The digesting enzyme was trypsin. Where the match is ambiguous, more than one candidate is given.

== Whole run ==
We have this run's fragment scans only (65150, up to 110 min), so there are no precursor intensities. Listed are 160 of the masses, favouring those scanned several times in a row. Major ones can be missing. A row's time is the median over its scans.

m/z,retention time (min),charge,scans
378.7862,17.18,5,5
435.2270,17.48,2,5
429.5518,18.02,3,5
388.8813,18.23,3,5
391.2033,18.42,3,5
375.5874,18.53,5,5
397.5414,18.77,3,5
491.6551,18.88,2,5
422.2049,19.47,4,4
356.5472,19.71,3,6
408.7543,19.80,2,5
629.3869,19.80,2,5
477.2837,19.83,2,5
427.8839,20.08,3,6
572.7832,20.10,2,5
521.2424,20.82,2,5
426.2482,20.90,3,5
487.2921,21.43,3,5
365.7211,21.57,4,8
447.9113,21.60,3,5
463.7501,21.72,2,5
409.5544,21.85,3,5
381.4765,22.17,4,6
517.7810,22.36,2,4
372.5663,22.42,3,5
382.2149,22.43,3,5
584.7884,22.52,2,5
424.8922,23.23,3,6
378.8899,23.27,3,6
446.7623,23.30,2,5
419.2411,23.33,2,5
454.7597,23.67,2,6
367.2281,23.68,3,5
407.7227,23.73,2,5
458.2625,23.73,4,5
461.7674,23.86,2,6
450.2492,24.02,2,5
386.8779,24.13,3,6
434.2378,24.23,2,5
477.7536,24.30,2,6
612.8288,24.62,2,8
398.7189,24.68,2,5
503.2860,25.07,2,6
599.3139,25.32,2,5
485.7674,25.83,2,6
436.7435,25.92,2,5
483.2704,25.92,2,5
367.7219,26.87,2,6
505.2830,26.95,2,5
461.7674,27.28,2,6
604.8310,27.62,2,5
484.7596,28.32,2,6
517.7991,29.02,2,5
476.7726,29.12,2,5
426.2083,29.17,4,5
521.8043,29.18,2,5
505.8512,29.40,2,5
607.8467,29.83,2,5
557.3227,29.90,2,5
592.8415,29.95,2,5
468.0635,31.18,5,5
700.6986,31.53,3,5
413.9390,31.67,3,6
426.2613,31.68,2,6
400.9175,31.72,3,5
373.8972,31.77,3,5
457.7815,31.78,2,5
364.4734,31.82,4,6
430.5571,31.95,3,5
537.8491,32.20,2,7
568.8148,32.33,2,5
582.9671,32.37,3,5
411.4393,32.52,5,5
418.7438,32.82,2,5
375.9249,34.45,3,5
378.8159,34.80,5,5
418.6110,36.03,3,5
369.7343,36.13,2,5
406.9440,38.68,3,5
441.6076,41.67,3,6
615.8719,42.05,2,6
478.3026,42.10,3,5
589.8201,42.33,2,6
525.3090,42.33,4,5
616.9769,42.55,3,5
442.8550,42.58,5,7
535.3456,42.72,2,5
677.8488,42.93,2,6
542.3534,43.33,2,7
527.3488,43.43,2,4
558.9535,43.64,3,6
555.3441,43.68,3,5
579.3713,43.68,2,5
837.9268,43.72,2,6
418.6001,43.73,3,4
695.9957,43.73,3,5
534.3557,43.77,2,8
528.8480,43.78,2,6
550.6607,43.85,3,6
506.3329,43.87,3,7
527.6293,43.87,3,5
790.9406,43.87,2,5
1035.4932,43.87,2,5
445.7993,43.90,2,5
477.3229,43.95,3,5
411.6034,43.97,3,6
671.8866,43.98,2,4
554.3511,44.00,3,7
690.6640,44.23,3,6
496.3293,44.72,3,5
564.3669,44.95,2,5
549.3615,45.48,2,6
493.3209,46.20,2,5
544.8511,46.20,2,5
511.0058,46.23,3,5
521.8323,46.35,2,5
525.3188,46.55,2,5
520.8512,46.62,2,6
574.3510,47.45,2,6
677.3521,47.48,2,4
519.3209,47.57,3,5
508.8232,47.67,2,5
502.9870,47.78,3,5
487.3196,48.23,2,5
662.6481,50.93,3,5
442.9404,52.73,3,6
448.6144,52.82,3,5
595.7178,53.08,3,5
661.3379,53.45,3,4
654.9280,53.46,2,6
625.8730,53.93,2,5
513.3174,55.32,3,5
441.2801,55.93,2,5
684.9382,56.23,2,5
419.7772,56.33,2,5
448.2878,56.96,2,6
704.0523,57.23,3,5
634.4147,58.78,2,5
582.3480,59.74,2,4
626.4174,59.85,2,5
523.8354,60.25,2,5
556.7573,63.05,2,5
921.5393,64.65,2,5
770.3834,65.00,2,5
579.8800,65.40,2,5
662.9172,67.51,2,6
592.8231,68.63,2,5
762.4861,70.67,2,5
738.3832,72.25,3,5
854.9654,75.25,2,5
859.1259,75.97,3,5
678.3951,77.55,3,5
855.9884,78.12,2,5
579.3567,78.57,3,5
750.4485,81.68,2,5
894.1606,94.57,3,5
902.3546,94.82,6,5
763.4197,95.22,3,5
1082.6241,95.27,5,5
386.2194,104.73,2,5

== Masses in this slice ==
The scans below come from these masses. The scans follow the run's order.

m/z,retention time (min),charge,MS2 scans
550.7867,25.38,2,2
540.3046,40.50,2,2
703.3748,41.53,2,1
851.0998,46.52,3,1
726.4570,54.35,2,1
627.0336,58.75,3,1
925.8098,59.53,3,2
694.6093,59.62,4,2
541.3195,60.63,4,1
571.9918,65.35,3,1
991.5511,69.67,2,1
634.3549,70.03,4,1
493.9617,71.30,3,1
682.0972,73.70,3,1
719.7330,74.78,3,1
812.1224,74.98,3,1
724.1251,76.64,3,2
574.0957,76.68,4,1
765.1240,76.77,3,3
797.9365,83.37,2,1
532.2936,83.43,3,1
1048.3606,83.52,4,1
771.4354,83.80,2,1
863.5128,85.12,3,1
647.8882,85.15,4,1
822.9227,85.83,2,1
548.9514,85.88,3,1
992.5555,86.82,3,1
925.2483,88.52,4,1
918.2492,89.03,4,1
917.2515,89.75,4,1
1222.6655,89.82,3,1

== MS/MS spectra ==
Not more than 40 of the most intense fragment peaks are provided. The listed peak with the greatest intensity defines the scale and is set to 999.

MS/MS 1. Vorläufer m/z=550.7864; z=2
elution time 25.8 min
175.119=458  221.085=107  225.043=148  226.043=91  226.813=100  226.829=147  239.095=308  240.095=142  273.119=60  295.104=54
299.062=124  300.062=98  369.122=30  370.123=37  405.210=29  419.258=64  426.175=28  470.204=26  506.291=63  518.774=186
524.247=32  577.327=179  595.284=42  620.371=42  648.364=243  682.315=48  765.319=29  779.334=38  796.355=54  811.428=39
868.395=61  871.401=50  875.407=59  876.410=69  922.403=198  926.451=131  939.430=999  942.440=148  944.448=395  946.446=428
First choice: [TMTpro]-NSAAYDR
Confidence: very high, 99%
Close rivals: none close
Ion assignments: y1 = 175.119, y2-NH3 = 273.119, b1 = 419.258, b2 = 506.291, y4 = 524.247, b3 = 577.327, y5 = 595.284, a4 = 620.371, b4 = 648.364, y6 = 682.315, b5 = 811.428, b6 = 926.451

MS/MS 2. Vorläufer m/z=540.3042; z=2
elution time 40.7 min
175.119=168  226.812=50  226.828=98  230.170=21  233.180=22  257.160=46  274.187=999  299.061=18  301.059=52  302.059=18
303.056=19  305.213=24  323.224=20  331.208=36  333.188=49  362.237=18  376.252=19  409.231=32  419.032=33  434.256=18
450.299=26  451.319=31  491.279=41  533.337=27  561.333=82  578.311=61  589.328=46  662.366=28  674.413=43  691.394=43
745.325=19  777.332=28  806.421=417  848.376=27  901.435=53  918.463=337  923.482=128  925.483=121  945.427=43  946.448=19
First choice: [TMTpro]-GESLDVR
Confidence: moderate, 80%
Close rivals: something else [very low, 20%]
Ion assignments: y1 = 175.119, y2-NH3 = 257.160, y2 = 274.187, intact tag = 305.213, b1 = 362.237, b2 = 491.279, b3 = 578.311, y5 = 589.328, b4 = 691.394, b5 = 806.421

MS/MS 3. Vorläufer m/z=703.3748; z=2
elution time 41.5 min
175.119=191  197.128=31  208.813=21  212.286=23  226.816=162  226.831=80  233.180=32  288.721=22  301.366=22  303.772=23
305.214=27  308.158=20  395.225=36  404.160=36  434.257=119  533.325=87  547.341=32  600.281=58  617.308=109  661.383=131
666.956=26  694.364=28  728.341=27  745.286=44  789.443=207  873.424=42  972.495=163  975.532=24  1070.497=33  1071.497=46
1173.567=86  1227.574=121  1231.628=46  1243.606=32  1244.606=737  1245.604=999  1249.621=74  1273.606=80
First choice: [TMTpro]-Q[Deamidated]VQQPVMDR
Confidence: very high, 99%
Close rivals: none close
Ion assignments: y1 = 175.119, intact tag = 305.214, y3-NH3 = 404.160, b1 = 434.257, b2 = 533.325, y5-NH3 = 600.281, y5 = 617.308, b3 = 661.383, precursor-H2O 2+ = 694.364, y6-NH3 = 728.341, b4 = 789.443, y7 = 873.424, y8 = 972.495, b8 = 1231.628

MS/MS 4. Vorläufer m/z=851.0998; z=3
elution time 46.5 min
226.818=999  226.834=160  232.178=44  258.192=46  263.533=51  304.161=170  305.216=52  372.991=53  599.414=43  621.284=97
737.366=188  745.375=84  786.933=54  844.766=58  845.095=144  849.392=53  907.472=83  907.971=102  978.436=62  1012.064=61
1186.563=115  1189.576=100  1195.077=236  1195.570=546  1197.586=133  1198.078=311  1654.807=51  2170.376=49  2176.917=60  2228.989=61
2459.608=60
First choice: [TMTpro]-TESDFQK[TMTpro]QEVESTEER with an M+1 precursor
Confidence: high, 90%
Close rivals: none close
Ion assignments: y2 = 304.161, intact tag = 305.216, y5 = 621.284, b4 = 737.366, b8 2+ = 786.933, precursor-H2O 3+ = 844.766, precursor-NH3 3+ = 845.095, y7 = 849.392, y12 2+ = 907.472, y12 2+ isotope = 907.971, y8 = 978.436

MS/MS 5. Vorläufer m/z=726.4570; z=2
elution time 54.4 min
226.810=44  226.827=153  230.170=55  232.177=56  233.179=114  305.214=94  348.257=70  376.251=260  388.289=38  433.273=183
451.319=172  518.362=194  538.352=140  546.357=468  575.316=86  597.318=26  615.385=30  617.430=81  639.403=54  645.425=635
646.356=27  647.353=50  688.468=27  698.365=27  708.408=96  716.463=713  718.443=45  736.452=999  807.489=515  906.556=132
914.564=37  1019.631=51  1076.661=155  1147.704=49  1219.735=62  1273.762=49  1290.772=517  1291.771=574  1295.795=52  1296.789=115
First choice: [TMTpro]-AGLVAPTSK[TMTpro]
Confidence: very high, 99%
Close rivals: none close
Ion assignments: intact tag = 305.214, a1 = 348.257, b1 = 376.251, b2 = 433.273, y1 = 451.319, a3 = 518.362, y2 = 538.352, b3 = 546.357, a4 = 617.430, y3 = 639.403, b4 = 645.425, a5 = 688.468, b5 = 716.463, y4-H2O = 718.443, y4 = 736.452, y5 = 807.489, y6 = 906.556, b7 = 914.564, y8 = 1076.661

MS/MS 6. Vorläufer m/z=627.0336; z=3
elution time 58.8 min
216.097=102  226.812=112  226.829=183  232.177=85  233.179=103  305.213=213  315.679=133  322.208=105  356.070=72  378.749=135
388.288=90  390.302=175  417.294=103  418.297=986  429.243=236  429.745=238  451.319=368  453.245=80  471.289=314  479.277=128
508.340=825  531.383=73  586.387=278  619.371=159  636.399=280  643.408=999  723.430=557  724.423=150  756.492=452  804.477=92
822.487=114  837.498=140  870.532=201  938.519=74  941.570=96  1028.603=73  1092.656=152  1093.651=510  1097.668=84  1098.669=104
First choice: [TMTpro]-LPAGLNASQSQGK[TMTpro]
Confidence: very high, 99%
Close rivals: none close
Ion assignments: int. SQ = 216.097, intact tag = 305.213, a1 = 390.302, b1 = 418.297, y1 = 451.319, int. PAGLN = 453.245, y2 = 508.340, b3 = 586.387, y3-NH3 = 619.371, y3 = 636.399, b4 = 643.408, y4 = 723.430, b5 = 756.492, b6 = 870.532, y6 = 938.519, b7 = 941.570, b8 = 1028.603

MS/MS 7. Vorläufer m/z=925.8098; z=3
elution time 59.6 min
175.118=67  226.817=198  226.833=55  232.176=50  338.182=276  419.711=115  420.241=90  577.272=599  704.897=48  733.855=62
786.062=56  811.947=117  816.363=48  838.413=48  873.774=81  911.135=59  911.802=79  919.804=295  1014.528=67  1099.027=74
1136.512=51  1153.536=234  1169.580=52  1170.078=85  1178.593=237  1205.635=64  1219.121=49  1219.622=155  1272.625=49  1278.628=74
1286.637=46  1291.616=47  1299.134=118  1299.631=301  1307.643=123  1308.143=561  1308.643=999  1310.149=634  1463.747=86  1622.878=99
First choice: [TMTpro]-DQAEK[TMTpro]EVVDWETRNEYR
Confidence: very high, 99%
Close rivals: none close
Ion assignments: y1 = 175.118, y2 = 338.182, y6 2+ = 419.711, b1 = 420.241, y8 2+ = 577.272, b7 2+ = 704.897, y11 2+ = 733.855, y16 3+ = 786.062, b9 2+ = 811.947, y6 = 838.413, precursor-H2O 3+ = 919.804, y13 2+ = 1014.528, y8-NH3 = 1136.512, y8 = 1153.536, y16-H2O 2+ = 1169.580, y16-NH3 2+ = 1170.078, y16 2+ = 1178.593, b15 2+ = 1219.622, b9 = 1622.878

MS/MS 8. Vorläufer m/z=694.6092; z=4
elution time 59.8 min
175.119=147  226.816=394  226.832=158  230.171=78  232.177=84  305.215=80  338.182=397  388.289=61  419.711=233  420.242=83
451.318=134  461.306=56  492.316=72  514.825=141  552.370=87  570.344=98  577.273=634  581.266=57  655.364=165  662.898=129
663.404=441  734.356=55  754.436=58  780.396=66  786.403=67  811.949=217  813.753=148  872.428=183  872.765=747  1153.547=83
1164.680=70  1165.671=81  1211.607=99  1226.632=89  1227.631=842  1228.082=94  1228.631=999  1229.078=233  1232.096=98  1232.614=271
The same neutral mass as scan 7, at another charge and at about the same time. The peaks in common include scan 7's b1, b9 2+, y1, y2, y6 2+, y8 and y8 2+.
First choice: [TMTpro]-DQAEK[TMTpro]EVVDWETRNEYR
Confidence: very high, 99%
Close rivals: none close
Ion assignments: y1 = 175.119, intact tag = 305.215, y2 = 338.182, y6 2+ = 419.711, b1 = 420.242, y8 2+ = 577.273, y4 = 581.266, b6 2+ = 655.364, b8 2+ = 754.436, b9 2+ = 811.949, y8 = 1153.547

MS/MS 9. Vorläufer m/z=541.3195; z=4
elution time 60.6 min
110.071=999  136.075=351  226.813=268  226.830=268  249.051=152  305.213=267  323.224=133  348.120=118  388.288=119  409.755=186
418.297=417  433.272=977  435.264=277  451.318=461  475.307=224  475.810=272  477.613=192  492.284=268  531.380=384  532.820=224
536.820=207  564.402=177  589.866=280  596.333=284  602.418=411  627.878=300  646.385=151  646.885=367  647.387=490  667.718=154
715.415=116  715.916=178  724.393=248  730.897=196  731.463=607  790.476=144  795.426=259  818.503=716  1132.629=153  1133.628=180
First choice: [TMTpro]-QYQAIVLSHPGGGVK[TMTpro]
Confidence: very high, 99%
Close rivals: none close
Ion assignments: imm(H) = 110.071, imm(Y) = 136.075, intact tag = 305.213, y6 2+ = 409.755, b1 = 433.272, y1 = 451.318, precursor-H2O 4+ = 536.820, b2 = 596.333, y10 2+ = 627.878, b3 = 724.393, b4 = 795.426, y6 = 818.503

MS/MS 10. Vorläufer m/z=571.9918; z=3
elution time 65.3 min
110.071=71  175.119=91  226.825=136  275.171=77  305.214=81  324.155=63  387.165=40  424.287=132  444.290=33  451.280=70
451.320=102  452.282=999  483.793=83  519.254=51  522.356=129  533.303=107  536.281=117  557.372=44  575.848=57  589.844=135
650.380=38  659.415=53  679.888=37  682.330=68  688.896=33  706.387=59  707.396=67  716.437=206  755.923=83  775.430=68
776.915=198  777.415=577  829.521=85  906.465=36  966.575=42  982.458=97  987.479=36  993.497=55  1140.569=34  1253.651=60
First choice: [TMTpro]-RLFSEAGLPTYR
Confidence: very high, 99%
Close rivals: none close
Ion assignments: y1 = 175.119, intact tag = 305.214, y4-NH3 = 519.254, b7 2+ = 533.303, y4 = 536.281, b2-NH3 = 557.372, b8 2+ = 589.844, b10-H2O 2+ = 679.888, b10 2+ = 688.896, y6 = 706.387, y8 = 906.465, y9 = 993.497, y10 = 1140.569, y11 = 1253.651
Likely co-fragmented peptide: [TMTpro]-FPPEPNGYLHLGHAK[TMTpro], charge 4, m/z 572.07; its peaks: y1 = 451.320, y2 = 522.356, y3 = 659.415, y4 = 716.437, b4 = 775.430, y5 = 829.521, y6 = 966.575

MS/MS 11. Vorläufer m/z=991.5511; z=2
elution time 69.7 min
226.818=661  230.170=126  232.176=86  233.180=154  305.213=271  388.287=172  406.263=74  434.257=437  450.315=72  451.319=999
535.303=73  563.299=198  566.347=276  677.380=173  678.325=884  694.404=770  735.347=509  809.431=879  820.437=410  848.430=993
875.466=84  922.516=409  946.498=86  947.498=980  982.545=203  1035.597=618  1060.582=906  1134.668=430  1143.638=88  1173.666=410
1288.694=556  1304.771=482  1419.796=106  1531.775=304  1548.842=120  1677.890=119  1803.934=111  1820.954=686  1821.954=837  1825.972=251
First choice: [TMTpro]-EEDGIVLIDQDK[TMTpro]
Confidence: very high, 99%
Close rivals: none close
Ion assignments: intact tag = 305.213, a1 = 406.263, b1 = 434.257, y1 = 451.319, a2 = 535.303, b2 = 563.299, y2 = 566.347, y3-NH3 = 677.380, b3 = 678.325, y3 = 694.404, b4 = 735.347, y4 = 809.431, a5 = 820.437, b5 = 848.430, y5 = 922.516, b6 = 947.498, precursor-H2O 2+ = 982.545, y6 = 1035.597, b7 = 1060.582, y7 = 1134.668, b8 = 1173.666, b9 = 1288.694, y9 = 1304.771, y10 = 1419.796, b11 = 1531.775, y11 = 1548.842

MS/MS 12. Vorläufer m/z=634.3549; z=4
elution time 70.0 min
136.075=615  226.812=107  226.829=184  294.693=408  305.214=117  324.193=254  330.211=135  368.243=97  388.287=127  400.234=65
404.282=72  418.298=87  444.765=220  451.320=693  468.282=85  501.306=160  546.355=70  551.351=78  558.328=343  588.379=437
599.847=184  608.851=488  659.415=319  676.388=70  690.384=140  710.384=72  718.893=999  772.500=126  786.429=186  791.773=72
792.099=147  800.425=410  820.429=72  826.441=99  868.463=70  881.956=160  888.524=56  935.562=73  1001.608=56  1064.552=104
First choice: [TMTpro]-RADVAAINTYGYYLAHK[TMTpro]
Confidence: very high, 99%
Close rivals: none close
Ion assignments: imm(Y) = 136.075, y2 2+ = 294.693, intact tag = 305.214, b3 2+ = 324.193, y3 2+ = 330.211, b6 2+ = 444.765, y1 = 451.320, y5 2+ = 468.282, b7 2+ = 501.306, b8 2+ = 558.328, y2 = 588.379, b9-H2O 2+ = 599.847, b9 2+ = 608.851, y3 = 659.415, b10 2+ = 690.384, y9 2+ = 710.384, b11 2+ = 718.893, y4 = 772.500, b12 2+ = 800.425, b13 2+ = 881.956, b6 = 888.524, y5 = 935.562, b7 = 1001.608

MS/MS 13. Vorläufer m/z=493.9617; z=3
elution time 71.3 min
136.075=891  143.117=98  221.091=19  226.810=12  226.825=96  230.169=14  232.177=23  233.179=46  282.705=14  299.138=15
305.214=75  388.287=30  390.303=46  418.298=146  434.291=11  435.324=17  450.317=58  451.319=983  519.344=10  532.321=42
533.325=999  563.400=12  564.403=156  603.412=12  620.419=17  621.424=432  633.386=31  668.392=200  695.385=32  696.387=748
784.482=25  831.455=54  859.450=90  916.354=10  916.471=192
First choice: [TMTpro]-LDYYGLK[TMTpro]
Confidence: very high, 99%
Close rivals: none close
Ion assignments: imm(Y) = 136.075, int. YG = 221.091, y2 2+ = 282.705, intact tag = 305.214, a1 = 390.303, b1 = 418.298, y1-NH3 = 434.291, y1 = 451.319, b2 = 533.325, y2 = 564.403, y3-H2O = 603.412, y3 = 621.424, a3 = 668.392, b3 = 696.387, y4 = 784.482, a4 = 831.455, b4 = 859.450, b5 = 916.471

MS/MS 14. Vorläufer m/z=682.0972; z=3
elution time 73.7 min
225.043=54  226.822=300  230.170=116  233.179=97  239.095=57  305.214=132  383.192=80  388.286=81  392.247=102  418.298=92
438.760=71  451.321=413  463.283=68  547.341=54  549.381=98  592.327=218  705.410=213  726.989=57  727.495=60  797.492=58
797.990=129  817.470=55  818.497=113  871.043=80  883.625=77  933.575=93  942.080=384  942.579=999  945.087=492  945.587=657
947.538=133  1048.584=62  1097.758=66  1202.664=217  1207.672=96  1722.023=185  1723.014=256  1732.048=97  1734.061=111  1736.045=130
First choice: [TMTpro]-SAELLETLK[TMTpro]K[TMTpro]
Confidence: very high, 99%
Close rivals: none close
Ion assignments: intact tag = 305.214, b1 = 392.247, y1 = 451.321, b2 = 463.283, y4 2+ = 549.381, b3 = 592.327, b4 = 705.410, y7 2+ = 726.989, y7 2+ isotope = 727.495, b9 2+ = 797.492, b5 = 818.497, y2 = 883.625, b6 = 947.538, b7 = 1048.584, y4 = 1097.758

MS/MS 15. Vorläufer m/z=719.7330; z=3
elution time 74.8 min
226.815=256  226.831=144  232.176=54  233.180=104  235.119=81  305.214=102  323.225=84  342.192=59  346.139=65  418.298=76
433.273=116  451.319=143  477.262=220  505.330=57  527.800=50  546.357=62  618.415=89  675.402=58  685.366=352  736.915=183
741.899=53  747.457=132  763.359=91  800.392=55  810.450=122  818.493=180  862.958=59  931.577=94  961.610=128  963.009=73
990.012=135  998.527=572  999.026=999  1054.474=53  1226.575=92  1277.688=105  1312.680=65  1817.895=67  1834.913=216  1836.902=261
First choice: [TMTpro]-QLESYK[TMTpro]DFLYSR
Confidence: very high, 99%
Close rivals: none close
Ion assignments: intact tag = 305.214, b1 = 433.273, b2 = 546.357, b3 = 675.402, y5 = 685.366, b7 2+ = 736.915, y9 2+ = 741.899, y6 = 800.392, b8 2+ = 810.450, y11 2+ = 862.958

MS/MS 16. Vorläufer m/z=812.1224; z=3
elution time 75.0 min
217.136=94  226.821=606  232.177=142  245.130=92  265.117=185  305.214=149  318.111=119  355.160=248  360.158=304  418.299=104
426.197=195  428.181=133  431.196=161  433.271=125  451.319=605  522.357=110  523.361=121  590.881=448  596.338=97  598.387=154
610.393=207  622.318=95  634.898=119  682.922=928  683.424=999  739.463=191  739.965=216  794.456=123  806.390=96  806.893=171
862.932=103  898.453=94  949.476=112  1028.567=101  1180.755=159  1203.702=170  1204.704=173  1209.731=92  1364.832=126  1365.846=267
First choice: LMDAVTYYLPSPAEK[TMTpro]K[TMTpro]
Confidence: high, 90%
Close rivals: none close
Ion assignments: a2 = 217.136, b2 = 245.130, intact tag = 305.214, int. MDA = 318.111, b3 = 360.158, int. TYY = 428.181, b4 = 431.196, y1 = 451.319, y5 2+ = 590.881, y7 2+ = 682.922, y7 2+ isotope = 683.424, y8 2+ = 739.463, y8 2+ isotope = 739.965, y5 = 1180.755, y7 = 1364.832

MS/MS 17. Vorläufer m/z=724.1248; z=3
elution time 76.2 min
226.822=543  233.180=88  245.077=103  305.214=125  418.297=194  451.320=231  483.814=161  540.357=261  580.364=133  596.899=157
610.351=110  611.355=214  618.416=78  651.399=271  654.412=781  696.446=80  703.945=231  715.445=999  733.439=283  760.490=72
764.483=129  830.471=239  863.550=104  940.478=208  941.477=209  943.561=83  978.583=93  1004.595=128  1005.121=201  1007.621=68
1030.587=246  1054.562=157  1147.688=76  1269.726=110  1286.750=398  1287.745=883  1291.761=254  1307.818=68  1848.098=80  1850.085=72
First choice: [TMTpro]-K[TMTpro]TQLIDVIAEK[TMTpro]
Confidence: very high, 99%
Close rivals: none close
Ion assignments: intact tag = 305.214, y1 = 451.320, b3 2+ = 483.814, b4 2+ = 540.357, y2 = 580.364, b5 2+ = 596.899, y3 = 651.399, b6 2+ = 654.412, b7 2+ = 703.945, b8 2+ = 760.490, y4 = 764.483, y5 = 863.550, y6 = 978.583, b6 = 1307.818

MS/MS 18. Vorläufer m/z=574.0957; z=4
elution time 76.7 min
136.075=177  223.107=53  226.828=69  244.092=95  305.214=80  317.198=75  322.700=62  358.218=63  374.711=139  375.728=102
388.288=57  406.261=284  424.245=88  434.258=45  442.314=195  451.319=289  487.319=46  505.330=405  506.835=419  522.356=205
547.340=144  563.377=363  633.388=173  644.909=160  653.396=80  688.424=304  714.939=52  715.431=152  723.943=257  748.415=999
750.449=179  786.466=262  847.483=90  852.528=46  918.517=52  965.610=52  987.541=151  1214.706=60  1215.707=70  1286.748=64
First choice: [TMTpro]-TVQDVASYLEK[TMTpro]K[TMTpro]
Confidence: very high, 99%
Close rivals: none close
Ion assignments: imm(Y) = 136.075, int. QD = 244.092, intact tag = 305.214, b1 = 406.261, y2 2+ = 442.314, y1 = 451.319, b2-H2O = 487.319, b2 = 505.330, y3 2+ = 506.835, y4 2+ = 563.377, b3 = 633.388, y5 2+ = 644.909, y6 2+ = 688.424, y7-H2O 2+ = 714.939, y7-NH3 2+ = 715.431, y7 2+ = 723.943, b4 = 748.415, b5 = 847.483, b6 = 918.517, b7-H2O = 987.541

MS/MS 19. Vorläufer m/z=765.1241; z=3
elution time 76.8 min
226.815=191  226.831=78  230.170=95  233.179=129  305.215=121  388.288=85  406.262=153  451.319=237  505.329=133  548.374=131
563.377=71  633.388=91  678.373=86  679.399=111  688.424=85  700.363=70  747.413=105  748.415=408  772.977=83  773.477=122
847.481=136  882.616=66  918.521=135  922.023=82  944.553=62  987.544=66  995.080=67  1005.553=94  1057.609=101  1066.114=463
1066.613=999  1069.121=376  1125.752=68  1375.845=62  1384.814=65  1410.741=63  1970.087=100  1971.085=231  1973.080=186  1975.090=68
Same neutral mass as scan 18, in a different charge state and at about the same time. The peaks in common include scan 18's b2, b3, b4, b5, b6, y1, y4 2+ and y6 2+.
First choice: [TMTpro]-TVQDVASYLEK[TMTpro]K[TMTpro]
Confidence: very high, 99%
Close rivals: none close
Ion assignments: intact tag = 305.215, b1 = 406.262, y1 = 451.319, b2 = 505.329, y4 2+ = 563.377, b3 = 633.388, y6 2+ = 688.424, b4 = 748.415, y8 2+ = 773.477, b5 = 847.481, b6 = 918.521, b11 2+ = 922.023, y11 2+ = 944.553, b7-H2O = 987.544, b7 = 1005.553, y4 = 1125.752, y6 = 1375.845, b10 = 1410.741

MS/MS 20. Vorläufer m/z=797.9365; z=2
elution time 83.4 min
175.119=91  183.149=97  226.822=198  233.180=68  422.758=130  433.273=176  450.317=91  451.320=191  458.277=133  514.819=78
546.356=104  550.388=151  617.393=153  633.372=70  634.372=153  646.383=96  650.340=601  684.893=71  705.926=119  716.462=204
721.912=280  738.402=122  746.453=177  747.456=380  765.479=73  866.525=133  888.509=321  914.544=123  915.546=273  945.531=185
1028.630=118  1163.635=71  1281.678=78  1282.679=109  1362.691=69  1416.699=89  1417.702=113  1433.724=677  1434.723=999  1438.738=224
First choice: [TMTpro]-GAVNLADFAWAR
Confidence: high, 90%
Close rivals: none close
Ion assignments: y1 = 175.119, b2 = 433.273, b4 = 646.383, y5 = 650.340, b7 = 945.531, b9 = 1163.635
Likely co-fragmented peptide: [TMTpro]-SLELPAIVGTGSVTSQVK[TMTpro], charge 3, m/z 798.81; its peaks: y1 = 451.320, y2 = 550.388, b3 = 634.372, b4 = 747.456, y4 = 765.479, y5 = 866.525, b6 = 915.546, b7 = 1028.630

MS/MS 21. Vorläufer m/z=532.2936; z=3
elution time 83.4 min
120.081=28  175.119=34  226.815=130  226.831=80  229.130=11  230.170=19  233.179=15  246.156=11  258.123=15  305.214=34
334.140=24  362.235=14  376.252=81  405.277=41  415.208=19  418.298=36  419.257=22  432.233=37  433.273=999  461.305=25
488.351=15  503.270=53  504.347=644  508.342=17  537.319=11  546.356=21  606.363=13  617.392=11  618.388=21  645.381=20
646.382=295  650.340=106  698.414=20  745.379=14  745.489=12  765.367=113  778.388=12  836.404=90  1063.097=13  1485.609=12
The same neutral mass as scan 20, in a different charge state and at about the same time. Recurring here: that scan's b2, b4, y1 and y5.
First choice: [TMTpro]-GAVNLADFAWAR
Confidence: very high, 99%
Close rivals: none close
Ion assignments: imm(F) = 120.081, y1 = 175.119, y2-NH3 = 229.130, y2 = 246.156, int. AW = 258.123, intact tag = 305.214, int. ADF = 334.140, b1 = 362.235, a2 = 405.277, y3-NH3 = 415.208, y3 = 432.233, b2 = 433.273, y4 = 503.270, a3 = 504.347, a4 = 618.388, b4 = 646.382, y5 = 650.340, y6 = 765.367, y7 = 836.404

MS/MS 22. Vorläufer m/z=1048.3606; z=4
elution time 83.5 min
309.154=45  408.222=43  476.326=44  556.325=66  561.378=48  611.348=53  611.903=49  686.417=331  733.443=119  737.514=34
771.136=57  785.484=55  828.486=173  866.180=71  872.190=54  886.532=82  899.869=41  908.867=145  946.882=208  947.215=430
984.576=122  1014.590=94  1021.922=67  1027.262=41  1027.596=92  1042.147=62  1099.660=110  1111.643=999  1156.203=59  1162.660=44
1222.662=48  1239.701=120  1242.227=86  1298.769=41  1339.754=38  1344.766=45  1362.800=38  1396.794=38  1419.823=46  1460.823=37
First choice: [TMTpro]-K[TMTpro]TLGLTGEEK[TMTpro]IDIGDLQNLQPGATVPVTLTR
Confidence: very high, 99%
Close rivals: none close
Ion assignments: b3 2+ = 476.326, y11 2+ = 556.325, b5 2+ = 561.378, y12-H2O 2+ = 611.348, b6 2+ = 611.903, y6 = 686.417, b12 3+ = 733.443, b1 = 737.514, b13 3+ = 771.136, y7 = 785.484, b15 3+ = 828.486, b16 3+ = 866.180, y8 = 886.532, b17 3+ = 908.867, b18 3+ = 946.882, b18 3+ isotope = 947.215, b19 3+ = 984.576, y10 = 1014.590, b20 3+ = 1027.262, b20 3+ isotope = 1027.596, b11 2+ = 1042.147, b12 2+ = 1099.660, y11 = 1111.643, b13 2+ = 1156.203, y12 = 1239.701, b15 2+ = 1242.227, b16 2+ = 1298.769, b17 2+ = 1362.800, b18 2+ = 1419.823

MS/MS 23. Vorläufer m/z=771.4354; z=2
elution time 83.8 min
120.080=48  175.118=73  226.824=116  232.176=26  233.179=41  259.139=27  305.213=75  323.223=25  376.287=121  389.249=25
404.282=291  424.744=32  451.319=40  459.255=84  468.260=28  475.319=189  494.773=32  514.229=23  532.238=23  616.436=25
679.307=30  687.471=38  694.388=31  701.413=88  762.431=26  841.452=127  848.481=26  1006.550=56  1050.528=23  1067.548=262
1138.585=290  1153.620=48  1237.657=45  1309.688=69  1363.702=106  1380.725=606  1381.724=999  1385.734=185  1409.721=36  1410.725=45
First choice: [TMTpro]-VAPEFSAFLTR
Confidence: very high, 99%
Close rivals: none close
Ion assignments: imm(F) = 120.080, y1 = 175.118, y2-NH3 = 259.139, intact tag = 305.213, a1 = 376.287, y3 = 389.249, b1 = 404.282, b2 = 475.319, int. PEFSA = 532.238, int. PEFSAF = 679.307, y6 = 694.388, b4 = 701.413, precursor-H2O 2+ = 762.431, y7 = 841.452, b5 = 848.481, b7 = 1006.550, y9-NH3 = 1050.528, y9 = 1067.548, y10 = 1138.585, b8 = 1153.620

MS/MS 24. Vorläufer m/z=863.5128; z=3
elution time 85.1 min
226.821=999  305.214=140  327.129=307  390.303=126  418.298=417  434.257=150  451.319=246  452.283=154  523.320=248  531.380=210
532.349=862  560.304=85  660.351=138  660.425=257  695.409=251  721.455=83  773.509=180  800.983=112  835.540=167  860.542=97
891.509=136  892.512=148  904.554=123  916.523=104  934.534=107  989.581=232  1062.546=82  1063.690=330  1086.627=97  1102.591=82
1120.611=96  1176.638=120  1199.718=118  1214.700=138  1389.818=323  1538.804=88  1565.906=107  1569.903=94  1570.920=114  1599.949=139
First choice: [TMTpro]-IIELSEPIPNDPIVFRK[TMTpro]
Confidence: very high, 99%
Close rivals: none close
Ion assignments: intact tag = 305.214, int. PND = 327.129, a1 = 390.303, b1 = 418.298, y1 = 451.319, b2 = 531.380, y6 2+ = 532.349, b3 = 660.425, y9 2+ = 695.409, b4 = 773.509, y4-H2O = 835.540, b5 = 860.542, b6 = 989.581, y6 = 1063.690, b7 = 1086.627, b8 = 1199.718, y9 = 1389.818, y11 = 1599.949

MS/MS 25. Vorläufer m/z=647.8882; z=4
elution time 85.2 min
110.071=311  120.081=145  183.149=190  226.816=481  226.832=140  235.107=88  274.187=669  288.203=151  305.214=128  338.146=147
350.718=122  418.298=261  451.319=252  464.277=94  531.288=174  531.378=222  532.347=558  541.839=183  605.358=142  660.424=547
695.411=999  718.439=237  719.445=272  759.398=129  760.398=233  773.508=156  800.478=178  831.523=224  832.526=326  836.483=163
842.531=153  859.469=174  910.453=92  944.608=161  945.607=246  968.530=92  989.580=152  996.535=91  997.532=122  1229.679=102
The same neutral mass as scan 24, at another charge and at about the same time. The peaks in common include scan 24's b1, b2, b3, b4, b6, y1, y6 2+ and y9 2+.
First choice: [TMTpro]-IIELSEPIPNDPIVFRK[TMTpro]
Confidence: very high, 99%
Close rivals: none close
Ion assignments: imm(F) = 120.081, intact tag = 305.214, b1 = 418.298, y1 = 451.319, b2 = 531.378, y6 2+ = 532.347, b3 = 660.424, y9 2+ = 695.411, b4 = 773.508, y11 2+ = 800.478, b5-H2O = 842.531, b6 = 989.580
Likely co-fragmented peptide: [TMTpro]-QATLLLHVIDAADVR, charge 3, m/z 647.05; its peaks: y2 = 274.187, y5 = 531.288, b3 = 605.358, b4 = 718.439, y7 = 759.398, b5 = 831.523, b6 = 944.608

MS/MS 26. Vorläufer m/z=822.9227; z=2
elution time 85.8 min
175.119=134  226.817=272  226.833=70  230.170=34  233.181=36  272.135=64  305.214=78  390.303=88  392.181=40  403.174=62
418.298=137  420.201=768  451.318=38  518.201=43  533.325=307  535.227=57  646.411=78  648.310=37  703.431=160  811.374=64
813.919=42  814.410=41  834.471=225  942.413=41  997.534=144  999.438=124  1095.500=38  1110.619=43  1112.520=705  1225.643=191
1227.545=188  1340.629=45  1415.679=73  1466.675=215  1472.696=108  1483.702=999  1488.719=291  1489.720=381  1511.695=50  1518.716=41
First choice: [TMTpro]-LDLGMYLDMNR
Confidence: very high, 99%
Close rivals: none close
Ion assignments: y1 = 175.119, y2-NH3 = 272.135, intact tag = 305.214, a1 = 390.303, int. YLD = 392.181, y3-NH3 = 403.174, b1 = 418.298, y3 = 420.201, y4-NH3 = 518.201, b2 = 533.325, y4 = 535.227, b3 = 646.411, y5 = 648.310, b4 = 703.431, y6 = 811.374, precursor-H2O 2+ = 813.919, precursor-NH3 2+ = 814.410, b5 = 834.471, y7 = 942.413, b6 = 997.534, y8 = 999.438, y9-NH3 = 1095.500, b7 = 1110.619, y9 = 1112.520, b8 = 1225.643, y10 = 1227.545

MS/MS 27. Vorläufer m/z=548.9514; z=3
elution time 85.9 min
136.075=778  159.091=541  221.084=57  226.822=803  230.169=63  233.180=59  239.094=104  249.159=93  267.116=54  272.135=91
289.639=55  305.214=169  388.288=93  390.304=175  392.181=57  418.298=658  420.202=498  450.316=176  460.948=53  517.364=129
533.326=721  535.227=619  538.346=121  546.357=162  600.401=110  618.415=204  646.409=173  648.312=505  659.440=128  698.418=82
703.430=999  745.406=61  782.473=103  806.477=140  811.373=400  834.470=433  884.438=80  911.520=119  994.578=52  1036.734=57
The same neutral mass as scan 26, at another charge and at about the same time. Shared peaks include scan 26's b2, b3, b4, b5, y3, y4, y5 and y6.
First choice: [TMTpro]-LDLGMYLDMNR
Confidence: very high, 99%
Close rivals: none close
Ion assignments: imm(Y) = 136.075, y2-NH3 = 272.135, intact tag = 305.214, a1 = 390.304, int. YLD = 392.181, b1 = 418.298, y3 = 420.202, b2 = 533.326, y4 = 535.227, a3 = 618.415, b3 = 646.409, y5 = 648.312, b4 = 703.430, a5 = 806.477, y6 = 811.373, b5 = 834.470

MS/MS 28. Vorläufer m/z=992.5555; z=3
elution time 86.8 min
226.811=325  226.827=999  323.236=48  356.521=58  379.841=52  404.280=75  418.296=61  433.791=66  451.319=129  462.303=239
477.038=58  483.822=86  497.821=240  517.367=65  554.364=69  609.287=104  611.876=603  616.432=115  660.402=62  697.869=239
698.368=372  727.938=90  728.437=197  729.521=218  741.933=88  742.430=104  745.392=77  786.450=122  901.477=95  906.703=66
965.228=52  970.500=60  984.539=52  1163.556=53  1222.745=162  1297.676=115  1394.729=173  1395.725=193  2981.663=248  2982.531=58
First choice: [TMTpro]-VLVLHGAIDPYVPPAEVDGFMK[TMTpro]
Confidence: very high, 99%
Close rivals: none close
Ion assignments: b1 = 404.280, b5 2+ = 433.791, y1 = 451.319, b6 2+ = 462.303, b7 2+ = 497.821, b2 = 517.367, b8 2+ = 554.364, int. PPAEVD = 609.287, b9 2+ = 611.876, b3 = 616.432, b10 2+ = 660.402, y10 2+ = 697.869, y10 2+ isotope = 698.368, b4 = 729.521, b11 2+ = 741.933, b11 2+ isotope = 742.430, y4 = 786.450, y5 = 901.477, b9 = 1222.745, y9 = 1297.676, y10 = 1394.729, y10 isotope = 1395.725

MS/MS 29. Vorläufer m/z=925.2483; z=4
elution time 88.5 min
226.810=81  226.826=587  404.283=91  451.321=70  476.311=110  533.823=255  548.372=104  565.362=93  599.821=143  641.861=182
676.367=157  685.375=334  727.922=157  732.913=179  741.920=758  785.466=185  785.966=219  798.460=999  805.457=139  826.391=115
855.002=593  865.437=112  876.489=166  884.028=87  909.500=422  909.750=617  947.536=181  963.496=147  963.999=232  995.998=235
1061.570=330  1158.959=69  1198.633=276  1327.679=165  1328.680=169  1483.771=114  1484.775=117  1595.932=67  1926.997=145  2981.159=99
First choice: [TMTpro]-VK[TMTpro]DDSESLLLPVYM[Oxidation]GVEHNAASW[Dioxidation]LVLR
Confidence: moderate, 75%
Close rivals: [TMTpro]-VK[TMTpro]DDSESLLLP[Oxidation]VYMGVEHNAASW[Dioxidation]LVLR [very low, 5%]; something else [very low, 20%]
Localization is not certain.
Ion assignments for the leading candidate: b1 = 404.283, b3 2+ = 476.311, b4 2+ = 533.823, y10 2+ = 599.821, b6 2+ = 641.861, b7-H2O 2+ = 676.367, b7 2+ = 685.375, b8-H2O 2+ = 732.913, b8 2+ = 741.920, b9 2+ = 798.460, y6 = 805.457, b10 2+ = 855.002, y7 = 876.489, y8 = 947.536, y9 = 1061.570, y10 = 1198.633, y11 = 1327.679, y11 isotope = 1328.680, y13 = 1483.771, y13 isotope = 1484.775

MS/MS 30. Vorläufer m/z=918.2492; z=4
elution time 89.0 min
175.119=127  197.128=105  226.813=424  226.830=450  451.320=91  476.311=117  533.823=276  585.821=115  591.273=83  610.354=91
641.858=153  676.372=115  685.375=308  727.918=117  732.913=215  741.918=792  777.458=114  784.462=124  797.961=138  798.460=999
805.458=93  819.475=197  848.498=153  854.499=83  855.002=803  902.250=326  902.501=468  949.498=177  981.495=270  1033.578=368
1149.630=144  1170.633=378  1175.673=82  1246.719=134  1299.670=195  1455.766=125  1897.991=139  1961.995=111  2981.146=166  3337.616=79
First choice: [TMTpro]-VK[TMTpro]DDSESLLLPVYM[Oxidation]GVEHNAASW[Trp->Kynurenin]LVLR
Confidence: moderate, 75%
Close rivals: [TMTpro]-VK[TMTpro]DDSESLLLP[Oxidation]VYMGVEHNAASW[Trp->Kynurenin]LVLR [very low, 10%]; something else [very low, 15%]
Localization is not certain.
Ion assignments for the leading candidate: y1 = 175.119, int. PV = 197.128, b3 2+ = 476.311, b4 2+ = 533.823, y10 2+ = 585.821, b6 2+ = 641.858, b7-H2O 2+ = 676.372, b7 2+ = 685.375, b8-H2O 2+ = 732.913, b8 2+ = 741.918, y6 = 777.458, b9 2+ = 798.460, y7 = 848.498, b10 2+ = 855.002, precursor-CH4SO 4+ = 902.250, y8-NH3 = 902.501, y17-CH4SO 2+ = 949.498, y17 2+ = 981.495, y9 = 1033.578, y10 = 1170.633, y11 = 1299.670, y13 = 1455.766, y17-CH4SO = 1897.991, y17 = 1961.995

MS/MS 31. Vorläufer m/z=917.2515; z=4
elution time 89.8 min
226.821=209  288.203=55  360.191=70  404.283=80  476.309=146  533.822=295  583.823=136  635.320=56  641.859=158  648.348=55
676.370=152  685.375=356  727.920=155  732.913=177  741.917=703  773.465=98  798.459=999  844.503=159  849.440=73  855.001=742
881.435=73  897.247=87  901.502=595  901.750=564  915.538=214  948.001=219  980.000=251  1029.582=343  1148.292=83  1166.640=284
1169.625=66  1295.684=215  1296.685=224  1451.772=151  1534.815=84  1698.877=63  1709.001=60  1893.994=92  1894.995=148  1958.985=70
First choice: [TMTpro]-VK[TMTpro]DDSESLLLPVYM[Oxidation]GVEHNAASWLVLR
Confidence: very high, 99%
Close rivals: none close
Ion assignments: y2 = 288.203, int. PVY = 360.191, b1 = 404.283, b3 2+ = 476.309, b4 2+ = 533.822, y10 2+ = 583.823, b6 2+ = 641.859, y11 2+ = 648.348, b7-H2O 2+ = 676.370, b7 2+ = 685.375, b8-H2O 2+ = 732.913, b8 2+ = 741.917, y6 = 773.465, b9 2+ = 798.459, y7 = 844.503, y15-CH4SO 2+ = 849.440, b10 2+ = 855.001, y15 2+ = 881.435, y8 = 915.538, y9 = 1029.582, y10 = 1166.640, y11 = 1295.684, y11 isotope = 1296.685, y13 = 1451.772, y14-CH4SO = 1534.815, b10 = 1709.001, y17-CH4SO = 1893.994, y17-CH4SO isotope = 1894.995

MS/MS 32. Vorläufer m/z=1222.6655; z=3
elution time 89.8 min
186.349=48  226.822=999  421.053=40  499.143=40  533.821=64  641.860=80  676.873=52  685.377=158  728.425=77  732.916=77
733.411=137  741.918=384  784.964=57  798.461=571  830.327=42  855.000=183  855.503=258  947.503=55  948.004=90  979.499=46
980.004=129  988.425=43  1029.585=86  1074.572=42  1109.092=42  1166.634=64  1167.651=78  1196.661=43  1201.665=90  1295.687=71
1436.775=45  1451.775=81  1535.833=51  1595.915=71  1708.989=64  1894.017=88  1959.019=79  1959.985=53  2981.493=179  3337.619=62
The same neutral mass as scan 31, at another charge and at about the same time. Recurring here: that scan's b8 2+, b9 2+, b10, b10 2+, y9, y10, y11 and y13.
First choice: [TMTpro]-VK[TMTpro]DDSESLLLPVYM[Oxidation]GVEHNAASWLVLR
Confidence: high, 90%
Close rivals: none close
Ion assignments: b4 2+ = 533.821, b6 2+ = 641.860, b7 2+ = 685.377, b8-H2O 2+ = 732.916, b8-NH3 2+ = 733.411, b8 2+ = 741.918, b9 2+ = 798.461, b10 2+ = 855.000, b10 2+ isotope = 855.503, y17-CH4SO 2+ = 947.503, y17-CH4SO 2+ isotope = 948.004, y17 2+ = 979.499, y9 = 1029.585, y10 = 1166.634, y11 = 1295.687, y13 = 1451.775, b9 = 1595.915, b10 = 1708.989

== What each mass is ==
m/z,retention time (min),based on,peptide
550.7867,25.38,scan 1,[TMTpro]-NSAAYDR
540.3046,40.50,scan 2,[TMTpro]-GESLDVR (uncertain)
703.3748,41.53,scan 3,[TMTpro]-Q[Deamidated]VQQPVMDR
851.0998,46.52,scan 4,[TMTpro]-TESDFQK[TMTpro]QEVESTEER with an M+1 precursor
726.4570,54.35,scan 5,[TMTpro]-AGLVAPTSK[TMTpro]
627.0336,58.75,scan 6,[TMTpro]-LPAGLNASQSQGK[TMTpro]
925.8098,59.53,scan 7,[TMTpro]-DQAEK[TMTpro]EVVDWETRNEYR
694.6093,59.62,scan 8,[TMTpro]-DQAEK[TMTpro]EVVDWETRNEYR
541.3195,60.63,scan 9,[TMTpro]-QYQAIVLSHPGGGVK[TMTpro]
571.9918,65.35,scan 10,[TMTpro]-RLFSEAGLPTYR
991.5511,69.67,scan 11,[TMTpro]-EEDGIVLIDQDK[TMTpro]
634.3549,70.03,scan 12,[TMTpro]-RADVAAINTYGYYLAHK[TMTpro]
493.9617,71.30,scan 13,[TMTpro]-LDYYGLK[TMTpro]
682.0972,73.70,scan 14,[TMTpro]-SAELLETLK[TMTpro]K[TMTpro]
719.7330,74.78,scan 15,[TMTpro]-QLESYK[TMTpro]DFLYSR
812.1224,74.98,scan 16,LMDAVTYYLPSPAEK[TMTpro]K[TMTpro]
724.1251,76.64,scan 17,[TMTpro]-K[TMTpro]TQLIDVIAEK[TMTpro]
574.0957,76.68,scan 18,[TMTpro]-TVQDVASYLEK[TMTpro]K[TMTpro]
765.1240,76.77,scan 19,[TMTpro]-TVQDVASYLEK[TMTpro]K[TMTpro]
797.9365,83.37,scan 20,[TMTpro]-GAVNLADFAWAR
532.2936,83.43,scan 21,[TMTpro]-GAVNLADFAWAR
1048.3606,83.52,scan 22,[TMTpro]-K[TMTpro]TLGLTGEEK[TMTpro]IDIGDLQNLQPGATVPVTLTR
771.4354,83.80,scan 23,[TMTpro]-VAPEFSAFLTR
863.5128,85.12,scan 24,[TMTpro]-IIELSEPIPNDPIVFRK[TMTpro]
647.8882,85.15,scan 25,[TMTpro]-IIELSEPIPNDPIVFRK[TMTpro]
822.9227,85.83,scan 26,[TMTpro]-LDLGMYLDMNR
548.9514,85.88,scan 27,[TMTpro]-LDLGMYLDMNR
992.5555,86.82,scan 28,[TMTpro]-VLVLHGAIDPYVPPAEVDGFMK[TMTpro]
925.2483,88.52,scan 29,[TMTpro]-VK[TMTpro]DDSESLLLPVYM[Oxidation]GVEHNAASW[Dioxidation]LVLR (uncertain)
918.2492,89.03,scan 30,[TMTpro]-VK[TMTpro]DDSESLLLPVYM[Oxidation]GVEHNAASW[Trp->Kynurenin]LVLR (site uncertain)
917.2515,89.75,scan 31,[TMTpro]-VK[TMTpro]DDSESLLLPVYM[Oxidation]GVEHNAASWLVLR
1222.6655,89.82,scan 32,[TMTpro]-VK[TMTpro]DDSESLLLPVYM[Oxidation]GVEHNAASWLVLR